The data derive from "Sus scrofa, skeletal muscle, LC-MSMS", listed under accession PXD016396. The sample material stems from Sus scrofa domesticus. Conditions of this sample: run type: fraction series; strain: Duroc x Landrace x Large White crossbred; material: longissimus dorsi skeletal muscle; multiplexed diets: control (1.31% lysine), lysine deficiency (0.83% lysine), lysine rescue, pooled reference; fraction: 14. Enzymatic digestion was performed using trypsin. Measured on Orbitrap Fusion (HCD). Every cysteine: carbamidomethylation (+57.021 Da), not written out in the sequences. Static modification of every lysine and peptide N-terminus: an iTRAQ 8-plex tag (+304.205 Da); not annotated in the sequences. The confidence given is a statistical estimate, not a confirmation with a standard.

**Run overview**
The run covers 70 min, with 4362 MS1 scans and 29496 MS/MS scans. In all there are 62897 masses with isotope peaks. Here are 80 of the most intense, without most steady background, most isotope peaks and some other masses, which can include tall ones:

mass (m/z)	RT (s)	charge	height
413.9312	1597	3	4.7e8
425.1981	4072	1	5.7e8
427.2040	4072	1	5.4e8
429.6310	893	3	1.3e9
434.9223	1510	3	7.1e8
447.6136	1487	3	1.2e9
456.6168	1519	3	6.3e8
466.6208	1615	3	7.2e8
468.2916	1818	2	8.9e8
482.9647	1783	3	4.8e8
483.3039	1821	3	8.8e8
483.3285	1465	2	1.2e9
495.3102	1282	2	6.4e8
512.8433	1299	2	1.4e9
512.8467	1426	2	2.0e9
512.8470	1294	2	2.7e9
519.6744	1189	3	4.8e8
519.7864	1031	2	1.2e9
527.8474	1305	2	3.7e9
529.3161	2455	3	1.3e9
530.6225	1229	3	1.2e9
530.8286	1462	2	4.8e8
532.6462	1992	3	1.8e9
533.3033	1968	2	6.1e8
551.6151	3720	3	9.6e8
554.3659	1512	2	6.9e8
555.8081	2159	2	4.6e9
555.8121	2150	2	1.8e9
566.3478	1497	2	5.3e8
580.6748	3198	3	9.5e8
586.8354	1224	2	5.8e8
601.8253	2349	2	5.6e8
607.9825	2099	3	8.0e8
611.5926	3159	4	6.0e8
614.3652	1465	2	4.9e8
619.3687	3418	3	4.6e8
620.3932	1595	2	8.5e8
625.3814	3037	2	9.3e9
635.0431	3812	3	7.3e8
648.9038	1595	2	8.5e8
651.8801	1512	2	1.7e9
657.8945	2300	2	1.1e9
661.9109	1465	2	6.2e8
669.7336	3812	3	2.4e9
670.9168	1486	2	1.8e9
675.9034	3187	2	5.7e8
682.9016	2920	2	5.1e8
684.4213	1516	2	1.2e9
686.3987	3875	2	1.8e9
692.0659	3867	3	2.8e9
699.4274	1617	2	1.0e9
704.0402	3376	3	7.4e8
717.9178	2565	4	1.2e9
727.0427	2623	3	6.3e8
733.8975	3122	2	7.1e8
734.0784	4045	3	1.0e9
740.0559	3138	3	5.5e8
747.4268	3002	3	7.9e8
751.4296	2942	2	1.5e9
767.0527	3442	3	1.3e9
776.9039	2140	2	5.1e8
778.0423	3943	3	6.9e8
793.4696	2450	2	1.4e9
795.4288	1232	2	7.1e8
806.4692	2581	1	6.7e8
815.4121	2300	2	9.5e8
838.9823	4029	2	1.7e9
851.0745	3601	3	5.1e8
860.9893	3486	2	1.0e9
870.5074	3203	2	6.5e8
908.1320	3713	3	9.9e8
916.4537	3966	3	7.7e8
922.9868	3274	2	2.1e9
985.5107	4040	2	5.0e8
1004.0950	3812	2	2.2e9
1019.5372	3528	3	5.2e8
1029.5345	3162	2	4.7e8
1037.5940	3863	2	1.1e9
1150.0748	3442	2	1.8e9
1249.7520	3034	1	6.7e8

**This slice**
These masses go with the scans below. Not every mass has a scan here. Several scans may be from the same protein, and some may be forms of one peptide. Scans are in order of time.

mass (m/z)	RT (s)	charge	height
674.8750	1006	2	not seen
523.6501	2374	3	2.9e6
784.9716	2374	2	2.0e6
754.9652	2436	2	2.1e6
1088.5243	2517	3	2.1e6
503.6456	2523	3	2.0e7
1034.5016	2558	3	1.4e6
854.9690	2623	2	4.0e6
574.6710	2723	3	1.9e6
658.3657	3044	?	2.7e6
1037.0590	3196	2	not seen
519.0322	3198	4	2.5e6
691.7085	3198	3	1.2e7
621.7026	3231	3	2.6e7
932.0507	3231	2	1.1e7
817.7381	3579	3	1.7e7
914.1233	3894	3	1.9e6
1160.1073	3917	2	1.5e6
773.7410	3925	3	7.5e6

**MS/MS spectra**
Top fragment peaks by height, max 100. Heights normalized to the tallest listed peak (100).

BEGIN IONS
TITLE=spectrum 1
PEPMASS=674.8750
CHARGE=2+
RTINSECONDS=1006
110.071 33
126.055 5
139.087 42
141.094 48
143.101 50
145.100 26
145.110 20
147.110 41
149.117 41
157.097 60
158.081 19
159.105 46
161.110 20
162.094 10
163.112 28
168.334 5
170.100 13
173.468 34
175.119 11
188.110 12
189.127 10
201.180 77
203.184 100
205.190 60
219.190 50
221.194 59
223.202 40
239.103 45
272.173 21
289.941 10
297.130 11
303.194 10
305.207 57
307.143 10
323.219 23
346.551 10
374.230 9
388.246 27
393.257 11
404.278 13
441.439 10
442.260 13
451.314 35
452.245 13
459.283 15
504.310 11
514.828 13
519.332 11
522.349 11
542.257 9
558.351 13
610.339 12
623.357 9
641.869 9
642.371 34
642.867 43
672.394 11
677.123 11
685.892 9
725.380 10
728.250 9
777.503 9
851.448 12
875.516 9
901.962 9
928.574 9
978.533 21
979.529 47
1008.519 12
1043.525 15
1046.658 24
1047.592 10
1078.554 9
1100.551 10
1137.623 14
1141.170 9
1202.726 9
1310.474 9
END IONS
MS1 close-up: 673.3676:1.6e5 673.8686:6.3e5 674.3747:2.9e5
Likeliest peptide: unassigned

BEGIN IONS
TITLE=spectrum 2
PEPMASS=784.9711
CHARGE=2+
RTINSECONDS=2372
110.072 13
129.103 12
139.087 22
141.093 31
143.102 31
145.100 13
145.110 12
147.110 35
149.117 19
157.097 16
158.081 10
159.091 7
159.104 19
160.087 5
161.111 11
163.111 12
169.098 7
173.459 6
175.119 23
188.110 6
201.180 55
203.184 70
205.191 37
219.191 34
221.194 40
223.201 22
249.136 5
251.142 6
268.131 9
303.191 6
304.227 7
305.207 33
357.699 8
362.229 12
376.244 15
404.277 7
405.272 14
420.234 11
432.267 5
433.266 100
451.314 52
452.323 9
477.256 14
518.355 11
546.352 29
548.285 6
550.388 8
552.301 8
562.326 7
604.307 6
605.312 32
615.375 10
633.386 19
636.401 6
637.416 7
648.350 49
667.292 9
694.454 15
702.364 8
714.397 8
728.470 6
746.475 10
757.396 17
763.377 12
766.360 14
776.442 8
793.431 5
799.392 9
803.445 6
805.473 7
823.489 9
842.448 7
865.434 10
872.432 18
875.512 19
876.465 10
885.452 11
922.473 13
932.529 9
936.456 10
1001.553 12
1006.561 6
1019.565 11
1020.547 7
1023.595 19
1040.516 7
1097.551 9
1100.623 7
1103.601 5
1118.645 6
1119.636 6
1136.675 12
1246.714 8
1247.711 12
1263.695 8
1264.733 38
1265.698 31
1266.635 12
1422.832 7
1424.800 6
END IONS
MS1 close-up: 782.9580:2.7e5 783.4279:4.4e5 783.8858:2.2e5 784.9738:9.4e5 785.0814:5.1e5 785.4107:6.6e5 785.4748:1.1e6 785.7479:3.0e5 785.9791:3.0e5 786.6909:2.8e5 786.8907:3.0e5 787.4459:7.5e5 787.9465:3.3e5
Likeliest peptide: QISLEGSVK
Probability correct: 0.99
Source protein: Serum deprivation-response protein (A0A8D0IRC1)
Explained peaks: 433.266 [b1], 451.314 [y1], 546.352 [b2], 633.386 [b3], 875.512 [b5], 1023.595 [y7], 694.454 [y4], 405.272 [a1], 1136.675 [y8], 1001.553 [b7-H2O], 518.355 [a2], 1019.565 [b7], 746.475 [b4], 615.375 [b3-H2O], 932.529 [b6], 823.489 [y5], 550.388 [y2], 637.416 [y3], 1100.623 [b8-H2O], 805.473 [y5-H2O], 728.470 [b4-H2O], 1119.636 [y8-NH3], 1118.645 [b8], 1006.561 [y7-NH3]

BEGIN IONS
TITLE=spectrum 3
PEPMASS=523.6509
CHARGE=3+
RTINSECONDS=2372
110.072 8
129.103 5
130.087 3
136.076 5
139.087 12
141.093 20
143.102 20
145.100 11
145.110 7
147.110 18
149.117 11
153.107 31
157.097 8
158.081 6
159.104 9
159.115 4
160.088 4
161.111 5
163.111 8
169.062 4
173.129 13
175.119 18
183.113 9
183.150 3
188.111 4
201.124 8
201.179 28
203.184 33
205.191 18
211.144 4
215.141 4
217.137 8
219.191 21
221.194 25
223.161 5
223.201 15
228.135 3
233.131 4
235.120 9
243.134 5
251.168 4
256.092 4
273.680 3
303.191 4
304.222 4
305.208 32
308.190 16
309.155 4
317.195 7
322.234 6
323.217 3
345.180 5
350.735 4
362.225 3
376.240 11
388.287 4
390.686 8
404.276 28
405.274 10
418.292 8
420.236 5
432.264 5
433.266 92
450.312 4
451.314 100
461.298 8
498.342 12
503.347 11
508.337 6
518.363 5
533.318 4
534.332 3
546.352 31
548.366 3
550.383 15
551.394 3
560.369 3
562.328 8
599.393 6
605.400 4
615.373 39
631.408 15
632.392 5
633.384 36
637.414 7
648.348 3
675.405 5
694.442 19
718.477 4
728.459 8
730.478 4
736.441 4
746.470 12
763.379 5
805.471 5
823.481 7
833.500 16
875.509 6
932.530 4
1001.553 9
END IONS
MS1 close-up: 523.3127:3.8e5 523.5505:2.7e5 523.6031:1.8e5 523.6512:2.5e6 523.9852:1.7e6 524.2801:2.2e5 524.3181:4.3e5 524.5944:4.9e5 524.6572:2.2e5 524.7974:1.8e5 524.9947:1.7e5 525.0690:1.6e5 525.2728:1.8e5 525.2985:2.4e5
The same neutral mass as scan 2, in a different charge state and at about the same time. The peaks in common include scan 2's b4, b5, b6, y1, y2, y3, y4 and y5.
Likeliest peptide: QISLEGSVK
Probability correct: 0.99
Source protein: Serum deprivation-response protein (A0A8D0IRC1)
Explained peaks: 451.314 [y1], 433.266 [b1], 615.373 [b3-H2O], 633.384 [b3], 546.352 [b2], 694.442 [y4], 550.383 [y2], 746.470 [b4], 405.274 [a1], 1001.553 [b7-H2O], 728.459 [b4-H2O], 637.414 [y3], 823.481 [y5], 875.509 [b5], 805.471 [y5-H2O], 718.477 [a4], 932.530 [b6]

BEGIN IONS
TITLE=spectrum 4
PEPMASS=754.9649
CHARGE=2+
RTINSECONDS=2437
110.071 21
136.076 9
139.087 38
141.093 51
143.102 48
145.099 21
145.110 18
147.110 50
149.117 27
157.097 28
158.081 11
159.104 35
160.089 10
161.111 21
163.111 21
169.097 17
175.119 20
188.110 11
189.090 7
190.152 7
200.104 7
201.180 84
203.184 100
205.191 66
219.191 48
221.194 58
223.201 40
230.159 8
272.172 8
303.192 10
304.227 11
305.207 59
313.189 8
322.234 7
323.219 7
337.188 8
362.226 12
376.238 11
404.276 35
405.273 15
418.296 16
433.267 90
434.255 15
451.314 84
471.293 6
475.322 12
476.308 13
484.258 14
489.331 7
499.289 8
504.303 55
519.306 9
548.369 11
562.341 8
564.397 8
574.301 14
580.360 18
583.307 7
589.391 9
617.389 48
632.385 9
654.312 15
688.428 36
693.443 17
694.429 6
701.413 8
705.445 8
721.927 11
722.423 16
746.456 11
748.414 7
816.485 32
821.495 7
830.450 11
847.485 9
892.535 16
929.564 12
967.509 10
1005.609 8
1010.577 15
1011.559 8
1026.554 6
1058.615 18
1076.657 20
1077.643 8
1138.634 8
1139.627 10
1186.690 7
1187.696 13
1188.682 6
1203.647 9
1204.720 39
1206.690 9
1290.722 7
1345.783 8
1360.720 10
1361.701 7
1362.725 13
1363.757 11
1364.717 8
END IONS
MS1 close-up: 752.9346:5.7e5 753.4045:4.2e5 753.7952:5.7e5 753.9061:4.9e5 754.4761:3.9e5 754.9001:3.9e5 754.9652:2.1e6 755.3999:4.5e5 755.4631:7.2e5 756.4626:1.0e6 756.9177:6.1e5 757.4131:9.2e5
Likeliest peptide: QALAQLEK
Probability correct: 0.99
Source protein: Voltage-dependent L-type calcium channel subunit beta-1 (CACNB1, A0A4X1UHU6)
Explained peaks: 433.267 [b1], 451.314 [y1], 504.303 [b2], 617.389 [b3], 688.428 [b4], 816.485 [b5], 1076.657 [y7], 1058.615 [b7], 580.360 [y2], 693.443 [y3], 892.535 [y5], 405.273 [a1], 476.308 [a2], 929.564 [b6], 746.456 [prec-NH3^2], 589.391 [a3], 562.341 [y2-H2O], 1005.609 [y6], 821.495 [y4]

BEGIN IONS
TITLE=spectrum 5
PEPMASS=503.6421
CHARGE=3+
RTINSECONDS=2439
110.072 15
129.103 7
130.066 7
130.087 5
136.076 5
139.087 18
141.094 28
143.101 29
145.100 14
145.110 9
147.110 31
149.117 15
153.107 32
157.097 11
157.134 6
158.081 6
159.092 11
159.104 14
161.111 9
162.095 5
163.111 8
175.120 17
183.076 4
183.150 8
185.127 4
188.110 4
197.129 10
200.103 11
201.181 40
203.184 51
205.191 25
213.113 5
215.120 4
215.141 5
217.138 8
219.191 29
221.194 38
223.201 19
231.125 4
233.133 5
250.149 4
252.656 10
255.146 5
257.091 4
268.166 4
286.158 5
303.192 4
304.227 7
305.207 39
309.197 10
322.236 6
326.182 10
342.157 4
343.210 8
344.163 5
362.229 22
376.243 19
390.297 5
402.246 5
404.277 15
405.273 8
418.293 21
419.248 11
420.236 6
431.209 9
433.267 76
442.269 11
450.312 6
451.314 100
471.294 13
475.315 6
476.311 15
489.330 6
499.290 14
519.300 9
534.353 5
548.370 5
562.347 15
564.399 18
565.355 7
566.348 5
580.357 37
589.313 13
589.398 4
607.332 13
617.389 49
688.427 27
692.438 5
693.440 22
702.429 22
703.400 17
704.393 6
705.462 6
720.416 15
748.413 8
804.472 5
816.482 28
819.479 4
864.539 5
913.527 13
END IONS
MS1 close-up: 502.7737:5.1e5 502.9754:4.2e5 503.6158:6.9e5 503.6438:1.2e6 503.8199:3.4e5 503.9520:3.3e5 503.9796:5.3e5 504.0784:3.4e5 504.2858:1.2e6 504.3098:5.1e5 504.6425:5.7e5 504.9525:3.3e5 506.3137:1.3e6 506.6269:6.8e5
The same neutral mass as scan 4, in a different charge state and at about the same time. Shared peaks include scan 4's b1, b3, b4, b5, y1, y2 and y3.
Likeliest peptide: QALAQLEK
Probability correct: 0.99
Source protein: Voltage-dependent L-type calcium channel subunit beta-1 (CACNB1, A0A4X1UHU6)
Explained peaks: 451.314 [y1], 433.267 [b1], 617.389 [b3], 305.207 [whole tag], 580.357 [y2], 816.482 [b5], 688.427 [b4], 693.440 [y3], 476.311 [a2], 562.347 [y2-H2O], 405.273 [a1], 804.472 [y4-NH3], 402.246 [y4-H2O^2], 589.398 [a3]

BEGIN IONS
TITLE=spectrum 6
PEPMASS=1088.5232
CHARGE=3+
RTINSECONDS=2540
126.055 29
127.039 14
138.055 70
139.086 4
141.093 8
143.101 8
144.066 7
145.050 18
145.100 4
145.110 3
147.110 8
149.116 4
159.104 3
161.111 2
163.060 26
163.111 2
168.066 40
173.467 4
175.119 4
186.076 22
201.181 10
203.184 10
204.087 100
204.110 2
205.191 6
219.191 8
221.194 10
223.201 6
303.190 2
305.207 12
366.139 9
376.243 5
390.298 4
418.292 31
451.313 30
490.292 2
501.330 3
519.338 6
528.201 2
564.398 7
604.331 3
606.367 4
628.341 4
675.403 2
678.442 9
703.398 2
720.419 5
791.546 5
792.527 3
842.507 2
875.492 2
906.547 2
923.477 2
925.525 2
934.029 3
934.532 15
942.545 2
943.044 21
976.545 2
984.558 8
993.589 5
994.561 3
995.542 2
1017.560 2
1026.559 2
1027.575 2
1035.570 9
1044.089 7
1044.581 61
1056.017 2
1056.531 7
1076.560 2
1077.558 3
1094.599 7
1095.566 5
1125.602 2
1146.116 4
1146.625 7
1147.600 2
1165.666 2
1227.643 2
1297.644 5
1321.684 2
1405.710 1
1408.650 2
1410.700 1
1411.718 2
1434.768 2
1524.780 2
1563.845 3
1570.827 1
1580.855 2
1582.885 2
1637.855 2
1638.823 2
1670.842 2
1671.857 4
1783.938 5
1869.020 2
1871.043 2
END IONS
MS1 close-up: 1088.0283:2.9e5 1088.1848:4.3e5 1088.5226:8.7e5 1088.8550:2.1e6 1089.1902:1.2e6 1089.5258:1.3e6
Likeliest peptide: ITSN[Glycan:HexNAc2Hex6]ATSDLNIK
Probability correct: 0.90
Source protein: Beta-sarcoglycan (A0A4X1UEQ5)
Explained peaks: 204.087 [ox HexNAc], 138.055 [ox HexNAc fragment], 1044.581 [Y1^2], 168.066 [ox HexNAc-2H2O], 418.292 [b1], 451.313 [y1], 186.076 [ox HexNAc-H2O], 943.044 [Y0^2], 366.139 [ox HexHexNAc], 678.442 [y3], 144.066 [ox HexNAc fragment], 564.398 [y2], 1146.625 [Y2^2 M+1], 519.338 [b2], 720.419 [b4], 993.589 [y6], 390.298 [a1], 1146.116 [Y2^2], 606.367 [b3], 501.330 [b2-H2O], 906.547 [y5], 1165.666 [y8], 1321.684 [b10], 703.398 [b4-NH3], 528.201 [ox Hex2HexNAc], 1076.560 [b8-H2O], 1434.768 [b11], 976.545 [y6-NH3]

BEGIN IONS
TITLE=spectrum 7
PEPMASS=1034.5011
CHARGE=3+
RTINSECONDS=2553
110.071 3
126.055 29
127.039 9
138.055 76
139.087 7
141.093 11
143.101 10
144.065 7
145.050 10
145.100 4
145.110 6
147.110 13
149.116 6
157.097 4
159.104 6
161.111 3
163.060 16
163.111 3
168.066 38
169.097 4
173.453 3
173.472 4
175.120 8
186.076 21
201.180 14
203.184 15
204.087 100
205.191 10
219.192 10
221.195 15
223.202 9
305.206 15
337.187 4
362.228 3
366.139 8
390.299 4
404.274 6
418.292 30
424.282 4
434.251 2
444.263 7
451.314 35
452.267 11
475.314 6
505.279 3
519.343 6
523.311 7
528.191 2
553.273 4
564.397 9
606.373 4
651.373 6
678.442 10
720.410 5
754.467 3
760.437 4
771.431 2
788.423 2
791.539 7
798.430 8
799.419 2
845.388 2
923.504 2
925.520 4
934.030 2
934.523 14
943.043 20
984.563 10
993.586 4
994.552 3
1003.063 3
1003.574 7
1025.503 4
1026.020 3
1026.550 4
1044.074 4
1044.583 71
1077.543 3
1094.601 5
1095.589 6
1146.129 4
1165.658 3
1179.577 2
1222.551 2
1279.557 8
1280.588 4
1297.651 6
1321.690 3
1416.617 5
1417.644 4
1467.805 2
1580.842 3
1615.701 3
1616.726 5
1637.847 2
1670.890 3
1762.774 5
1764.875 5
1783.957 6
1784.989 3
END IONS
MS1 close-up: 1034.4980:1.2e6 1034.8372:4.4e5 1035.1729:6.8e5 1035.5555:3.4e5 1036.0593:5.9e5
Likeliest peptide: ITSN[Glycan:HexNAc2Hex5]ATSDLNIK
Probability correct: 0.90
Source protein: Beta-sarcoglycan (A0A4X1UEQ5)
Explained peaks: 204.087 [ox HexNAc], 138.055 [ox HexNAc fragment], 1044.583 [Y1^2], 168.066 [ox HexNAc-2H2O], 451.314 [y1], 418.292 [b1], 186.076 [ox HexNAc-H2O], 943.043 [Y0^2], 678.442 [y3], 564.397 [y2], 366.139 [ox HexHexNAc], 144.065 [ox HexNAc fragment], 791.539 [y4], 519.343 [b2], 720.410 [b4], 390.299 [a1], 993.586 [y6], 1146.129 [Y2^2], 606.373 [b3], 1321.690 [b10], 1077.543 [b8-NH3], 1165.658 [y8], 528.191 [ox Hex2HexNAc], 1467.805 [y11]

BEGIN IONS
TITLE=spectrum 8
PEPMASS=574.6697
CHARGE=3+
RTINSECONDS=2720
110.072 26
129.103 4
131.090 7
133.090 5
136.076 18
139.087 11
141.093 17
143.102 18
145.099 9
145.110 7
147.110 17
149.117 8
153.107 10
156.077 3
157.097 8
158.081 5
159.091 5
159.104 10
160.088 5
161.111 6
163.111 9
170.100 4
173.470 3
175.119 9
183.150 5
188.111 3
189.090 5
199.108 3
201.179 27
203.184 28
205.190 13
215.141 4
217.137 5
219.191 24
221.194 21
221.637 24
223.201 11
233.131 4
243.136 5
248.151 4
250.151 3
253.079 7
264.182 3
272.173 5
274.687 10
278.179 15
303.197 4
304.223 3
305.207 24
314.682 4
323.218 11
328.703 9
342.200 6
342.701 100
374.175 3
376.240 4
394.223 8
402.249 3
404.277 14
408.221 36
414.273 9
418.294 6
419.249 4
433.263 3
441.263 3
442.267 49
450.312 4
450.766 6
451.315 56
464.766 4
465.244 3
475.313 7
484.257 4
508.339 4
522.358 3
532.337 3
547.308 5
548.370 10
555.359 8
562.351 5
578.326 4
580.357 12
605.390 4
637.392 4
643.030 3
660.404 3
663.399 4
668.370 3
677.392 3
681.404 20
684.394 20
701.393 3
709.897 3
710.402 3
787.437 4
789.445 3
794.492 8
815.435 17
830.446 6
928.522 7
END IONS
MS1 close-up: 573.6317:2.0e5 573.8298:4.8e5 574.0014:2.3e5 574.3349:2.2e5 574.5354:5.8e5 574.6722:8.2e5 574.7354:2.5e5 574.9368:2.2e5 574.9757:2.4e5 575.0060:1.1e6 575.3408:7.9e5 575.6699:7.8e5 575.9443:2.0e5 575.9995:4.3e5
Likeliest peptide: HIEMILTEK
Probability correct: 0.99
Source protein: Large ribosomal subunit protein uL22 (RPL17, A0A8D1WL65)
Explained peaks: 342.701 [b3^2], 451.315 [y1], 442.267 [b1], 408.221 [b4^2], 110.072 [Imm-H], 221.637 [b1^2], 681.404 [y3], 684.394 [b3], 815.435 [b4], 278.179 [b2^2], 580.357 [y2], 414.273 [a1], 555.359 [b2], 794.492 [y4], 928.522 [b5], 562.351 [y2-H2O], 787.437 [a4], 663.399 [y3-H2O], 464.766 [b5^2], 374.175 [int. IEM]

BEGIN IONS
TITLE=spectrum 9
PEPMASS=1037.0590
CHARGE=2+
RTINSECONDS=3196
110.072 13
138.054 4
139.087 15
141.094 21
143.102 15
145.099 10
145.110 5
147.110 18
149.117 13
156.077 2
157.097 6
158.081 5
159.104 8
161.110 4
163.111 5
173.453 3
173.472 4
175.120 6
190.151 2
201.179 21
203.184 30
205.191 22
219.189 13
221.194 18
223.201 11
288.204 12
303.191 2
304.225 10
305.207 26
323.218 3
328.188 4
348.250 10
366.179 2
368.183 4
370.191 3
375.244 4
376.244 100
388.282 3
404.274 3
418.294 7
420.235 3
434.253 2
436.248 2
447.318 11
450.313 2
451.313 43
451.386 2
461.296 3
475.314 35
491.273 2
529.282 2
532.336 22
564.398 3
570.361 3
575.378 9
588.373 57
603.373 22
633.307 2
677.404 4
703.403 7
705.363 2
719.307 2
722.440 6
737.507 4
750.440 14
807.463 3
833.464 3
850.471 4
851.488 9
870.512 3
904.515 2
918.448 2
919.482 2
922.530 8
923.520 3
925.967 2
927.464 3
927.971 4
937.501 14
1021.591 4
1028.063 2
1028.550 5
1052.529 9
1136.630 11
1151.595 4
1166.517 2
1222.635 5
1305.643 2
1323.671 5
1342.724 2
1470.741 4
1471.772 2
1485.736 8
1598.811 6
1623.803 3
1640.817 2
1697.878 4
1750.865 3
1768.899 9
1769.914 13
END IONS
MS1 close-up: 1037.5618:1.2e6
Likeliest peptide: AVGAFTAVDSFDHK
Probability correct: 0.99
Source protein: Parvalbumin (PVALB, A0A287ALJ2)
Explained peaks: 376.244 [b1], 588.373 [y2], 451.313 [y1], 475.314 [b2], 532.336 [b3], 603.373 [b4], 750.440 [b5], 937.501 [y5], 110.072 [Imm-H], 1136.630 [b9], 447.318 [a2], 348.250 [a1], 851.488 [b6], 575.378 [a4], 1052.529 [y6], 1485.736 [b12], 922.530 [b7], 703.403 [y3], 1598.811 [y12], 157.097 [int. VG], 1222.635 [y8], 1323.671 [y9], 1028.550 [prec-NH3^2], 1151.595 [y7], 1021.591 [b8], 850.471 [y4], 1470.741 [y10], 1697.878 [y13], 833.464 [b6-H2O], 570.361 [y2-H2O], 1305.643 [y9-H2O], 904.515 [b7-H2O], 1028.063 [prec-H2O^2], 919.482 [y5-H2O]

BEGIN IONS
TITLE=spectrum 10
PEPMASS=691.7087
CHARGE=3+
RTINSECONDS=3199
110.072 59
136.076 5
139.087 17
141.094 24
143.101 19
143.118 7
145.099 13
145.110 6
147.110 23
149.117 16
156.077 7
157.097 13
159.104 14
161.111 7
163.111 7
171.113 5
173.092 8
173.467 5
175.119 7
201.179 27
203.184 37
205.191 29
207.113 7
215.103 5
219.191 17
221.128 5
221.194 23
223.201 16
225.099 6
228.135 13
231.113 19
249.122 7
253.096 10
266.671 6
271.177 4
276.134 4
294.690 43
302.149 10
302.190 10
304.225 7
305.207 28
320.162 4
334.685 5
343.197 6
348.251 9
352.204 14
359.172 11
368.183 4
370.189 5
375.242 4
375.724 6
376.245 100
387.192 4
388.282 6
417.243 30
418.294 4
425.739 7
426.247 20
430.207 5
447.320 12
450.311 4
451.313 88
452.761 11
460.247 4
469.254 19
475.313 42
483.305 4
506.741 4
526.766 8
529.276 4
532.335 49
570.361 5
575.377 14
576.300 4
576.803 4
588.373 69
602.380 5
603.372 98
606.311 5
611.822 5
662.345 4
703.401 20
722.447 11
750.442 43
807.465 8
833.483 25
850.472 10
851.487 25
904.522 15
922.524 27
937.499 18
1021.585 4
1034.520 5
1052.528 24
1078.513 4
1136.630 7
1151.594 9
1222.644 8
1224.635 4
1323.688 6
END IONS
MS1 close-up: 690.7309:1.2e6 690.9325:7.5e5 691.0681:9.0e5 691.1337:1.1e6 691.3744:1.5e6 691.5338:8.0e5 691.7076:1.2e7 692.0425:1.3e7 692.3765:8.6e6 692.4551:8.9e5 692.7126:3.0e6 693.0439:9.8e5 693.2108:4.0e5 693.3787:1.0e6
Same neutral mass as scan 9, at another charge and at about the same time. Recurring here: scan 9's y2, y3, y4, y5, y6, y7, y8 and y9.
Likeliest peptide: AVGAFTAVDSFDHK
Probability correct: 0.99
Source protein: Parvalbumin (PVALB, A0A287ALJ2)
Explained peaks: 376.245 [b1], 603.372 [b4], 451.313 [y1], 588.373 [y2], 110.072 [Imm-H], 532.335 [b3], 294.690 [y2^2], 750.442 [b5], 475.313 [b2], 922.524 [b7], 851.487 [b6], 833.483 [b6-H2O], 1052.528 [y6], 703.401 [y3], 231.113 [int. FT-H2O], 469.254 [y5^2], 937.499 [y5], 904.522 [b7-H2O], 575.377 [a4], 352.204 [y3^2], 157.097 [int. VG], 228.135 [int. VGA], 447.320 [a2], 722.447 [a5], 850.472 [y4], 1151.594 [y7], 348.251 [a1], 1222.644 [y8], 526.766 [y6^2], 173.092 [int. TA], 249.122 [int. FT], 1136.630 [b9], 143.118 [int. AV-CO], 425.739 [y4^2], 1323.688 [y9], 343.197 [y3-H2O^2], 171.113 [int. AV], 570.361 [y2-H2O], 215.103 [int. VD], 611.822 [y8^2], 1034.520 [y6-H2O], 221.128 [int. FT-CO], 576.803 [y7^2 M+1], 276.134 [int. GAF], 662.345 [y9^2], 576.300 [y7^2], 460.247 [y5-H2O^2], 1021.585 [b8]

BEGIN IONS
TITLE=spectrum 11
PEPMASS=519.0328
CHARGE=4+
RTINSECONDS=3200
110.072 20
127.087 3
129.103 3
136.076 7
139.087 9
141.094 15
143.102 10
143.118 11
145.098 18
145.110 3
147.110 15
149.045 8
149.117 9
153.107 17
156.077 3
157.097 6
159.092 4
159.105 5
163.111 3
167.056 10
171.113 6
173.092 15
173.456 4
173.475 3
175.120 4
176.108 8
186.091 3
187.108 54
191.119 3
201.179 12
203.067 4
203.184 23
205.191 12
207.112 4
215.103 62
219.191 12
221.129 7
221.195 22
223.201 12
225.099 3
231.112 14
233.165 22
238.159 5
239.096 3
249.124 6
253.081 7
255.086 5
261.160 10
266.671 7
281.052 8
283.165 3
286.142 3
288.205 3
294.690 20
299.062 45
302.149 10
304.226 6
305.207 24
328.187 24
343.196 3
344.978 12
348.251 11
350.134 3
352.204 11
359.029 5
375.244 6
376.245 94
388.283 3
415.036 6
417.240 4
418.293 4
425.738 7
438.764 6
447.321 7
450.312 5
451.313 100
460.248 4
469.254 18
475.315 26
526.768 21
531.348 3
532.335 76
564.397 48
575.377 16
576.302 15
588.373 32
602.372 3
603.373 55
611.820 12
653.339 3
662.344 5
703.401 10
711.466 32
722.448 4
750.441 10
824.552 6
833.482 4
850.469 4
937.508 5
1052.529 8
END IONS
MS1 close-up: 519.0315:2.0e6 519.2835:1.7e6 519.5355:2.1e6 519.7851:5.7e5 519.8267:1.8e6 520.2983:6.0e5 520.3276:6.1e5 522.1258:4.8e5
The same neutral mass as scan 9, at another charge and at about the same time. The peaks in common include scan 9's b4, b5, y1, y2, y3, y4, y5 and y6.
Likeliest peptide: AVGAFTAVDSFDHK
Probability correct: 0.99
Source protein: Parvalbumin (PVALB, A0A287ALJ2)
Explained peaks: 451.313 [y1], 376.245 [b1], 532.335 [b3], 215.103 [int. VD], 603.373 [b4], 187.108 [int. VD-CO], 588.373 [y2], 475.315 [b2], 526.768 [y6^2], 110.072 [Imm-H], 294.690 [y2^2], 469.254 [y5^2], 145.098 [int. TA-CO], 575.377 [a4], 576.302 [y7^2], 173.092 [int. TA], 231.112 [int. FT-H2O], 611.820 [y8^2], 143.118 [int. AV-CO], 348.251 [a1], 352.204 [y3^2], 703.401 [y3], 750.441 [b5], 1052.529 [y6], 425.738 [y4^2], 447.321 [a2], 221.129 [int. FT-CO], 249.124 [int. FT], 157.097 [int. VG], 171.113 [int. AV], 937.508 [y5], 662.344 [y9^2], 833.482 [b6-H2O], 850.469 [y4], 203.067 [int. DS], 460.248 [y5-H2O^2], 722.448 [a5], 350.134 [int. DSF], 343.196 [y3-H2O^2], 129.103 [int. VG-CO], 653.339 [y9-H2O^2]

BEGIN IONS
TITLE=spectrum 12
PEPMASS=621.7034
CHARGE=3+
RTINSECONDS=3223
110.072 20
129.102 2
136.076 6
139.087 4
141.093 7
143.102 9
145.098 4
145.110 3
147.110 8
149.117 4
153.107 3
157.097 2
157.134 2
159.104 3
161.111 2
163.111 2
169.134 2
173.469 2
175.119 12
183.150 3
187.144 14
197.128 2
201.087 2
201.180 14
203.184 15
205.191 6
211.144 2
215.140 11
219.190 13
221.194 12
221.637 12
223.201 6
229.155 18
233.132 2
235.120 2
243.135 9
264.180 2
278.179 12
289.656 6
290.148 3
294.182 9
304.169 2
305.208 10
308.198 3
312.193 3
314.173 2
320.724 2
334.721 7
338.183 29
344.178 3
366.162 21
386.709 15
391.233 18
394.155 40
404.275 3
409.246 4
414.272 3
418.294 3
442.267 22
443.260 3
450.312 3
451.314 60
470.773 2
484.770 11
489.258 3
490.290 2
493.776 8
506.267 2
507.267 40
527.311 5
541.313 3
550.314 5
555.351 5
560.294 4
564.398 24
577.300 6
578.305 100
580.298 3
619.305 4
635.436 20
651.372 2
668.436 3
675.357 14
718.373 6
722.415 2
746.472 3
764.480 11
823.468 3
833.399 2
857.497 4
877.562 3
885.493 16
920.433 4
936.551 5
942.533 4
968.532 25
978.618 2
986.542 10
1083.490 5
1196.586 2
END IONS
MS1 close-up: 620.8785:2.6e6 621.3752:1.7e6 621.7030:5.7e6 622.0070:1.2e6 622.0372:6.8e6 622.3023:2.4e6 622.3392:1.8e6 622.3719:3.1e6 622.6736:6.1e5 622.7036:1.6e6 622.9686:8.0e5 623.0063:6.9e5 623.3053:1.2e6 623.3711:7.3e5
Likeliest peptide: SDAPPLTLEAIK
Probability correct: 0.99
Source protein: Acyl carrier protein (A0A8D1WW27)
Explained peaks: 578.305 [b3], 451.314 [y1], 507.267 [b2], 968.532 [b7-H2O], 564.398 [y2], 635.436 [y3], 885.493 [b6], 675.357 [b4], 764.480 [y4], 986.542 [b7], 550.314 [a3], 857.497 [a6], 560.294 [b3-H2O], 489.258 [b2-H2O], 746.472 [y4-H2O], 877.562 [y5], 344.178 [int. TLE], 308.198 [int. PPL], 651.372 [int. PPLTLE], 978.618 [y6]

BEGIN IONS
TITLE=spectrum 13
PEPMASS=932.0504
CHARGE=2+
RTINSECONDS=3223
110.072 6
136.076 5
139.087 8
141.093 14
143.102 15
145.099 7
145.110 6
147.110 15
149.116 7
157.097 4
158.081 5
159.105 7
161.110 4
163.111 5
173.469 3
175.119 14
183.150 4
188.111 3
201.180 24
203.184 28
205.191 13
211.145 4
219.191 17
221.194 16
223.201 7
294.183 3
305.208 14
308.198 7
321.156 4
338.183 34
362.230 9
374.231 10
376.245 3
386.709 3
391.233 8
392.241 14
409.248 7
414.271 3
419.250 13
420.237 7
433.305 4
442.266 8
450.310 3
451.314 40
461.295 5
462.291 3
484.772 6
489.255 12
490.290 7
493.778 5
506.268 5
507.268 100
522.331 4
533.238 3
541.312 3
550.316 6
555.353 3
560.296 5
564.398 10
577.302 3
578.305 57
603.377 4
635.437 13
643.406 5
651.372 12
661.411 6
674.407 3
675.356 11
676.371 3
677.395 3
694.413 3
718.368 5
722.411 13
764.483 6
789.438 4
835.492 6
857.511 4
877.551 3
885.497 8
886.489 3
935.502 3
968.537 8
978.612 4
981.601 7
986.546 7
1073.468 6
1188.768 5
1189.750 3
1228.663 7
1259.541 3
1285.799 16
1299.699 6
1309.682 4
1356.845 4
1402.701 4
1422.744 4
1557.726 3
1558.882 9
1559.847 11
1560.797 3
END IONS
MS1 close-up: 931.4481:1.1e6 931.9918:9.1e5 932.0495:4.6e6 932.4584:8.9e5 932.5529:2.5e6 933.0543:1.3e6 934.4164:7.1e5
The same neutral mass as scan 12, at another charge and at about the same time. The peaks in common include scan 12's b6, b7, y1, y2, y3, y4, y5 and y6.
Likeliest peptide: SDAPPLTLEAIK
Probability correct: 0.99
Source protein: Acyl carrier protein (A0A8D1WW27)
Explained peaks: 507.268 [b2], 578.305 [b3], 451.314 [y1], 1285.799 [y9], 392.241 [b1], 635.437 [y3], 651.372 [int. PPLTLE], 489.255 [b2-H2O], 675.356 [b4], 564.398 [y2], 885.497 [b6], 968.537 [b7-H2O], 1228.663 [b9], 986.546 [b7], 308.198 [int. PPL], 550.316 [a3], 764.483 [y4], 1299.699 [b10], 560.296 [b3-H2O], 643.406 [y9^2], 1188.768 [y8], 433.305 [y1-H2O], 978.612 [y6], 1356.845 [y10], 877.551 [y5]

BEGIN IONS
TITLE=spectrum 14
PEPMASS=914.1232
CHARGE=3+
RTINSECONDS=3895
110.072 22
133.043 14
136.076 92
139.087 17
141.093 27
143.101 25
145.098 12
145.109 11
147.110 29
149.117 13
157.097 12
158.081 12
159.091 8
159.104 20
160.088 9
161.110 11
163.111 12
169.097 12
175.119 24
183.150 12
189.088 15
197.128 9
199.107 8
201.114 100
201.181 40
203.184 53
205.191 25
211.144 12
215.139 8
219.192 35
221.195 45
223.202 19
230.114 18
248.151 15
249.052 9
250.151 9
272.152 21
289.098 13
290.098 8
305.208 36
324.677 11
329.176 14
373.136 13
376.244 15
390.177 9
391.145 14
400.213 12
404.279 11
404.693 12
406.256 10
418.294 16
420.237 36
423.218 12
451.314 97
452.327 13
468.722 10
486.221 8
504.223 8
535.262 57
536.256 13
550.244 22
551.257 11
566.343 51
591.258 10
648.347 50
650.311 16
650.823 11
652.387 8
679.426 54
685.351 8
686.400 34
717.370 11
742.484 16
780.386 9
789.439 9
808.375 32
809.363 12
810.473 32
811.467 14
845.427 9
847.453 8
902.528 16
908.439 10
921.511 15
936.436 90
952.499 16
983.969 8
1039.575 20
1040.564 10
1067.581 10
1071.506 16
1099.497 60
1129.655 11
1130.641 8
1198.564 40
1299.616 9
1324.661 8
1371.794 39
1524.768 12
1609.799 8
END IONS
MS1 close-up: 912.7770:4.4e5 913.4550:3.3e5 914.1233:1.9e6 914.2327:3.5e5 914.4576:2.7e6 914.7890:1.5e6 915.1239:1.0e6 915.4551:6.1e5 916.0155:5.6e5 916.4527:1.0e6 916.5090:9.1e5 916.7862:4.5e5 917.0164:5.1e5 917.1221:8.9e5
Likeliest peptide: DDLCQYVTSSDLTQMLDK
Probability correct: 0.99
Source protein: Histamine N-methyltransferase (HNMT, A0A4X1SZX3)
Explained peaks: 451.314 [y1], 136.076 [Imm-Y], 936.436 [b5], 1099.497 [b6], 535.262 [b2], 679.426 [y3], 566.343 [y2], 648.347 [b3], 1198.564 [b7], 420.237 [b1], 810.473 [y4], 808.375 [b4], 1039.575 [y6], 1071.506 [a6], 133.043 [Imm-C(cam)], 391.145 [int. TSSD], 1524.768 [y11-H2O], 908.439 [prec-NH3^3], 1299.616 [b8], 780.386 [a4], 290.098 [int. SSD]

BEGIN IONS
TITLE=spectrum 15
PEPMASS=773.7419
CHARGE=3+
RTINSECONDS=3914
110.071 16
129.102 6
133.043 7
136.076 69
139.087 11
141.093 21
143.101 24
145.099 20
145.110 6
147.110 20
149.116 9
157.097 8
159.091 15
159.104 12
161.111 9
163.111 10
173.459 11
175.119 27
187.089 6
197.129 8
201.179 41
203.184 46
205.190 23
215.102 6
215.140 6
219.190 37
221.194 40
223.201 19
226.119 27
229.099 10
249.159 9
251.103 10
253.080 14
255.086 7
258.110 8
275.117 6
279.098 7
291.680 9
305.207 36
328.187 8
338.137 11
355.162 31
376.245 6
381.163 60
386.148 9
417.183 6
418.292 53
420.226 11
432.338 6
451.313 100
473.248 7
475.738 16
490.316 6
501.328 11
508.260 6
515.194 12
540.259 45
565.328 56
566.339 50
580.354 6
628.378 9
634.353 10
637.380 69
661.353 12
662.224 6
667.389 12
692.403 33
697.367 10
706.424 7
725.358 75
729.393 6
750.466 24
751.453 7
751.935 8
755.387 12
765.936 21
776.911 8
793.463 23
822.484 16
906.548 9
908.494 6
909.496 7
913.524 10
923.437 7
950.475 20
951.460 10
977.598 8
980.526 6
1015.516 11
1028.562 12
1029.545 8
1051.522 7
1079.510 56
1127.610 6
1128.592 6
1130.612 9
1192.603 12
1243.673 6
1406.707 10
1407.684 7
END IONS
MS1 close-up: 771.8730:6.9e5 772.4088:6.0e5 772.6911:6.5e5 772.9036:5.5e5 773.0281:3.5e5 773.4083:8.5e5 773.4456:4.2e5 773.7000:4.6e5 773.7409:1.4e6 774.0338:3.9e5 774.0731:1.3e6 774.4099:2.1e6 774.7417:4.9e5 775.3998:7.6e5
Likeliest peptide: LM[Oxidation]CPQEIVDYIADK
Probability correct: 0.99
Source protein: Acyl carrier protein (A0A8D1WW27)
Explained peaks: 451.313 [y1], 725.358 [b3], 136.076 [Imm-Y], 637.380 [y3], 565.328 [b2], 1079.510 [b6], 418.292 [b1], 566.339 [y2], 355.162 [int. PQE], 750.466 [y4], 950.475 [b5], 1028.562 [y6], 1192.603 [b7], 1015.516 [b6-CH4SO], 501.328 [b2-CH4SO], 1406.707 [b9], 951.460 [y13^2], 913.524 [y5], 697.367 [a3], 386.148 [int. CPQ], 328.187 [int. IVD], 1051.522 [a6], 133.043 [Imm-C(cam)], 1128.592 [b7-CH4SO], 1127.610 [y7]

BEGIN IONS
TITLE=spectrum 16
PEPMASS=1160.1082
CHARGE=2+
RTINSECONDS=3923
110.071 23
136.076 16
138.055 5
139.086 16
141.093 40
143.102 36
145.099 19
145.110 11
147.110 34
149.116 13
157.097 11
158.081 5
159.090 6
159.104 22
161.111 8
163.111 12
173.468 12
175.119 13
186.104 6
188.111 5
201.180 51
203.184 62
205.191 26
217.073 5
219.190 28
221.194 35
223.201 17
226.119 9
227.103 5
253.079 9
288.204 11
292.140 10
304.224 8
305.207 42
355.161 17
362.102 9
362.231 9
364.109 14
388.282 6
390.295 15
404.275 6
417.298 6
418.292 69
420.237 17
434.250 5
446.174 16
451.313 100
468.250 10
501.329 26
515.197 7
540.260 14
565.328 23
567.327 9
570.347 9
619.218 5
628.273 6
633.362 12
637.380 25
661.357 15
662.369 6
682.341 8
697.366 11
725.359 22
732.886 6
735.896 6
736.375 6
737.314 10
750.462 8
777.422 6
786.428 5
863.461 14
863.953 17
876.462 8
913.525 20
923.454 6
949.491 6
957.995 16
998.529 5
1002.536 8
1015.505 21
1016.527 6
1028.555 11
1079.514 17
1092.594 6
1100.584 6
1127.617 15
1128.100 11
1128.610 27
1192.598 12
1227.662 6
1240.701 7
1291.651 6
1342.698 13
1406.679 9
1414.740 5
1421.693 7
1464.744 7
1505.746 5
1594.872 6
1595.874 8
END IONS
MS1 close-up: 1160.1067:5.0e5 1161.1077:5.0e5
The same neutral mass as scan 15, at another charge and at about the same time. The peaks in common include scan 15's b7, b9, y1, y3, y4, y5, y6 and y7.
Likeliest peptide: LM[Oxidation]CPQEIVDYIADK
Probability correct: 0.99
Source protein: Acyl carrier protein (A0A8D1WW27)
Explained peaks: 451.313 [y1], 418.292 [b1], 1128.610 [prec-CH4SO^2 M+1], 501.329 [b2-CH4SO], 637.380 [y3], 565.328 [b2], 725.359 [b3], 1015.505 [b6-CH4SO], 913.525 [y5], 355.161 [int. PQE], 1079.514 [b6], 136.076 [Imm-Y], 661.357 [b3-CH4SO], 390.295 [a1], 1127.617 [y7], 1342.698 [b9-CH4SO], 1192.598 [b7], 697.366 [a3], 1028.555 [y6], 1128.100 [prec-CH4SO^2], 1406.679 [b9], 1595.874 [y11 M+1], 682.341 [int. PQEIVD], 750.462 [y4], 1240.701 [y8], 1291.651 [b8], 1227.662 [b8-CH4SO], 1594.872 [y11], 1505.746 [b10-CH4SO]

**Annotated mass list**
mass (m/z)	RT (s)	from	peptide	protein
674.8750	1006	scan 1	unlabelled	-
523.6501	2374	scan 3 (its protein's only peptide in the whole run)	QISLEGSVK	Serum deprivation-response protein (A0A8D0IRC1) (rests on one peptide)
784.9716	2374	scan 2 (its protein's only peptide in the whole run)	QISLEGSVK	Serum deprivation-response protein (A0A8D0IRC1) (rests on one peptide)
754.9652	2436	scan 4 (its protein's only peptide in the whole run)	QALAQLEK	CACNB1 (rests on one peptide)
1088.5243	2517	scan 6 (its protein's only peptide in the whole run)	ITSN[Glycan:HexNAc2Hex6]ATSDLNIK	Beta-sarcoglycan (A0A4X1UEQ5) (rests on one peptide)
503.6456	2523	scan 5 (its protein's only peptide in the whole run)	QALAQLEK	CACNB1 (rests on one peptide)
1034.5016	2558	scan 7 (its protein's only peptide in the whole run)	ITSN[Glycan:HexNAc2Hex5]ATSDLNIK	Beta-sarcoglycan (A0A4X1UEQ5) (rests on one peptide)
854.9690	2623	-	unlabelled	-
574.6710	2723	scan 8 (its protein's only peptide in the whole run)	HIEMILTEK	RPL17 (rests on one peptide)
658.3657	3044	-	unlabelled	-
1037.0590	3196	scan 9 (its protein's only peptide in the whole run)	AVGAFTAVDSFDHK	PVALB (rests on one peptide)
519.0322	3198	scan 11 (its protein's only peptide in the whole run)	AVGAFTAVDSFDHK	PVALB (rests on one peptide)
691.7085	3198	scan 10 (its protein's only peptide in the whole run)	AVGAFTAVDSFDHK	PVALB (rests on one peptide)
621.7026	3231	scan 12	SDAPPLTLEAIK	Acyl carrier protein (A0A8D1WW27)
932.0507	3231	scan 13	SDAPPLTLEAIK	Acyl carrier protein (A0A8D1WW27)
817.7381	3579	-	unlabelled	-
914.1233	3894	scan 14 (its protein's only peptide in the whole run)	DDLCQYVTSSDLTQMLDK	HNMT (rests on one peptide)
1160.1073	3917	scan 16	LM[Oxidation]CPQEIVDYIADK	Acyl carrier protein (A0A8D1WW27)
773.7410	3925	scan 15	LM[Oxidation]CPQEIVDYIADK	Acyl carrier protein (A0A8D1WW27)

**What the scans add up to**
- Scans 12, 13, 15 and 16: 2 peptides of Acyl carrier protein (A0A8D1WW27). These scans cover residues 117-128 and 186-199 of its 204 residues.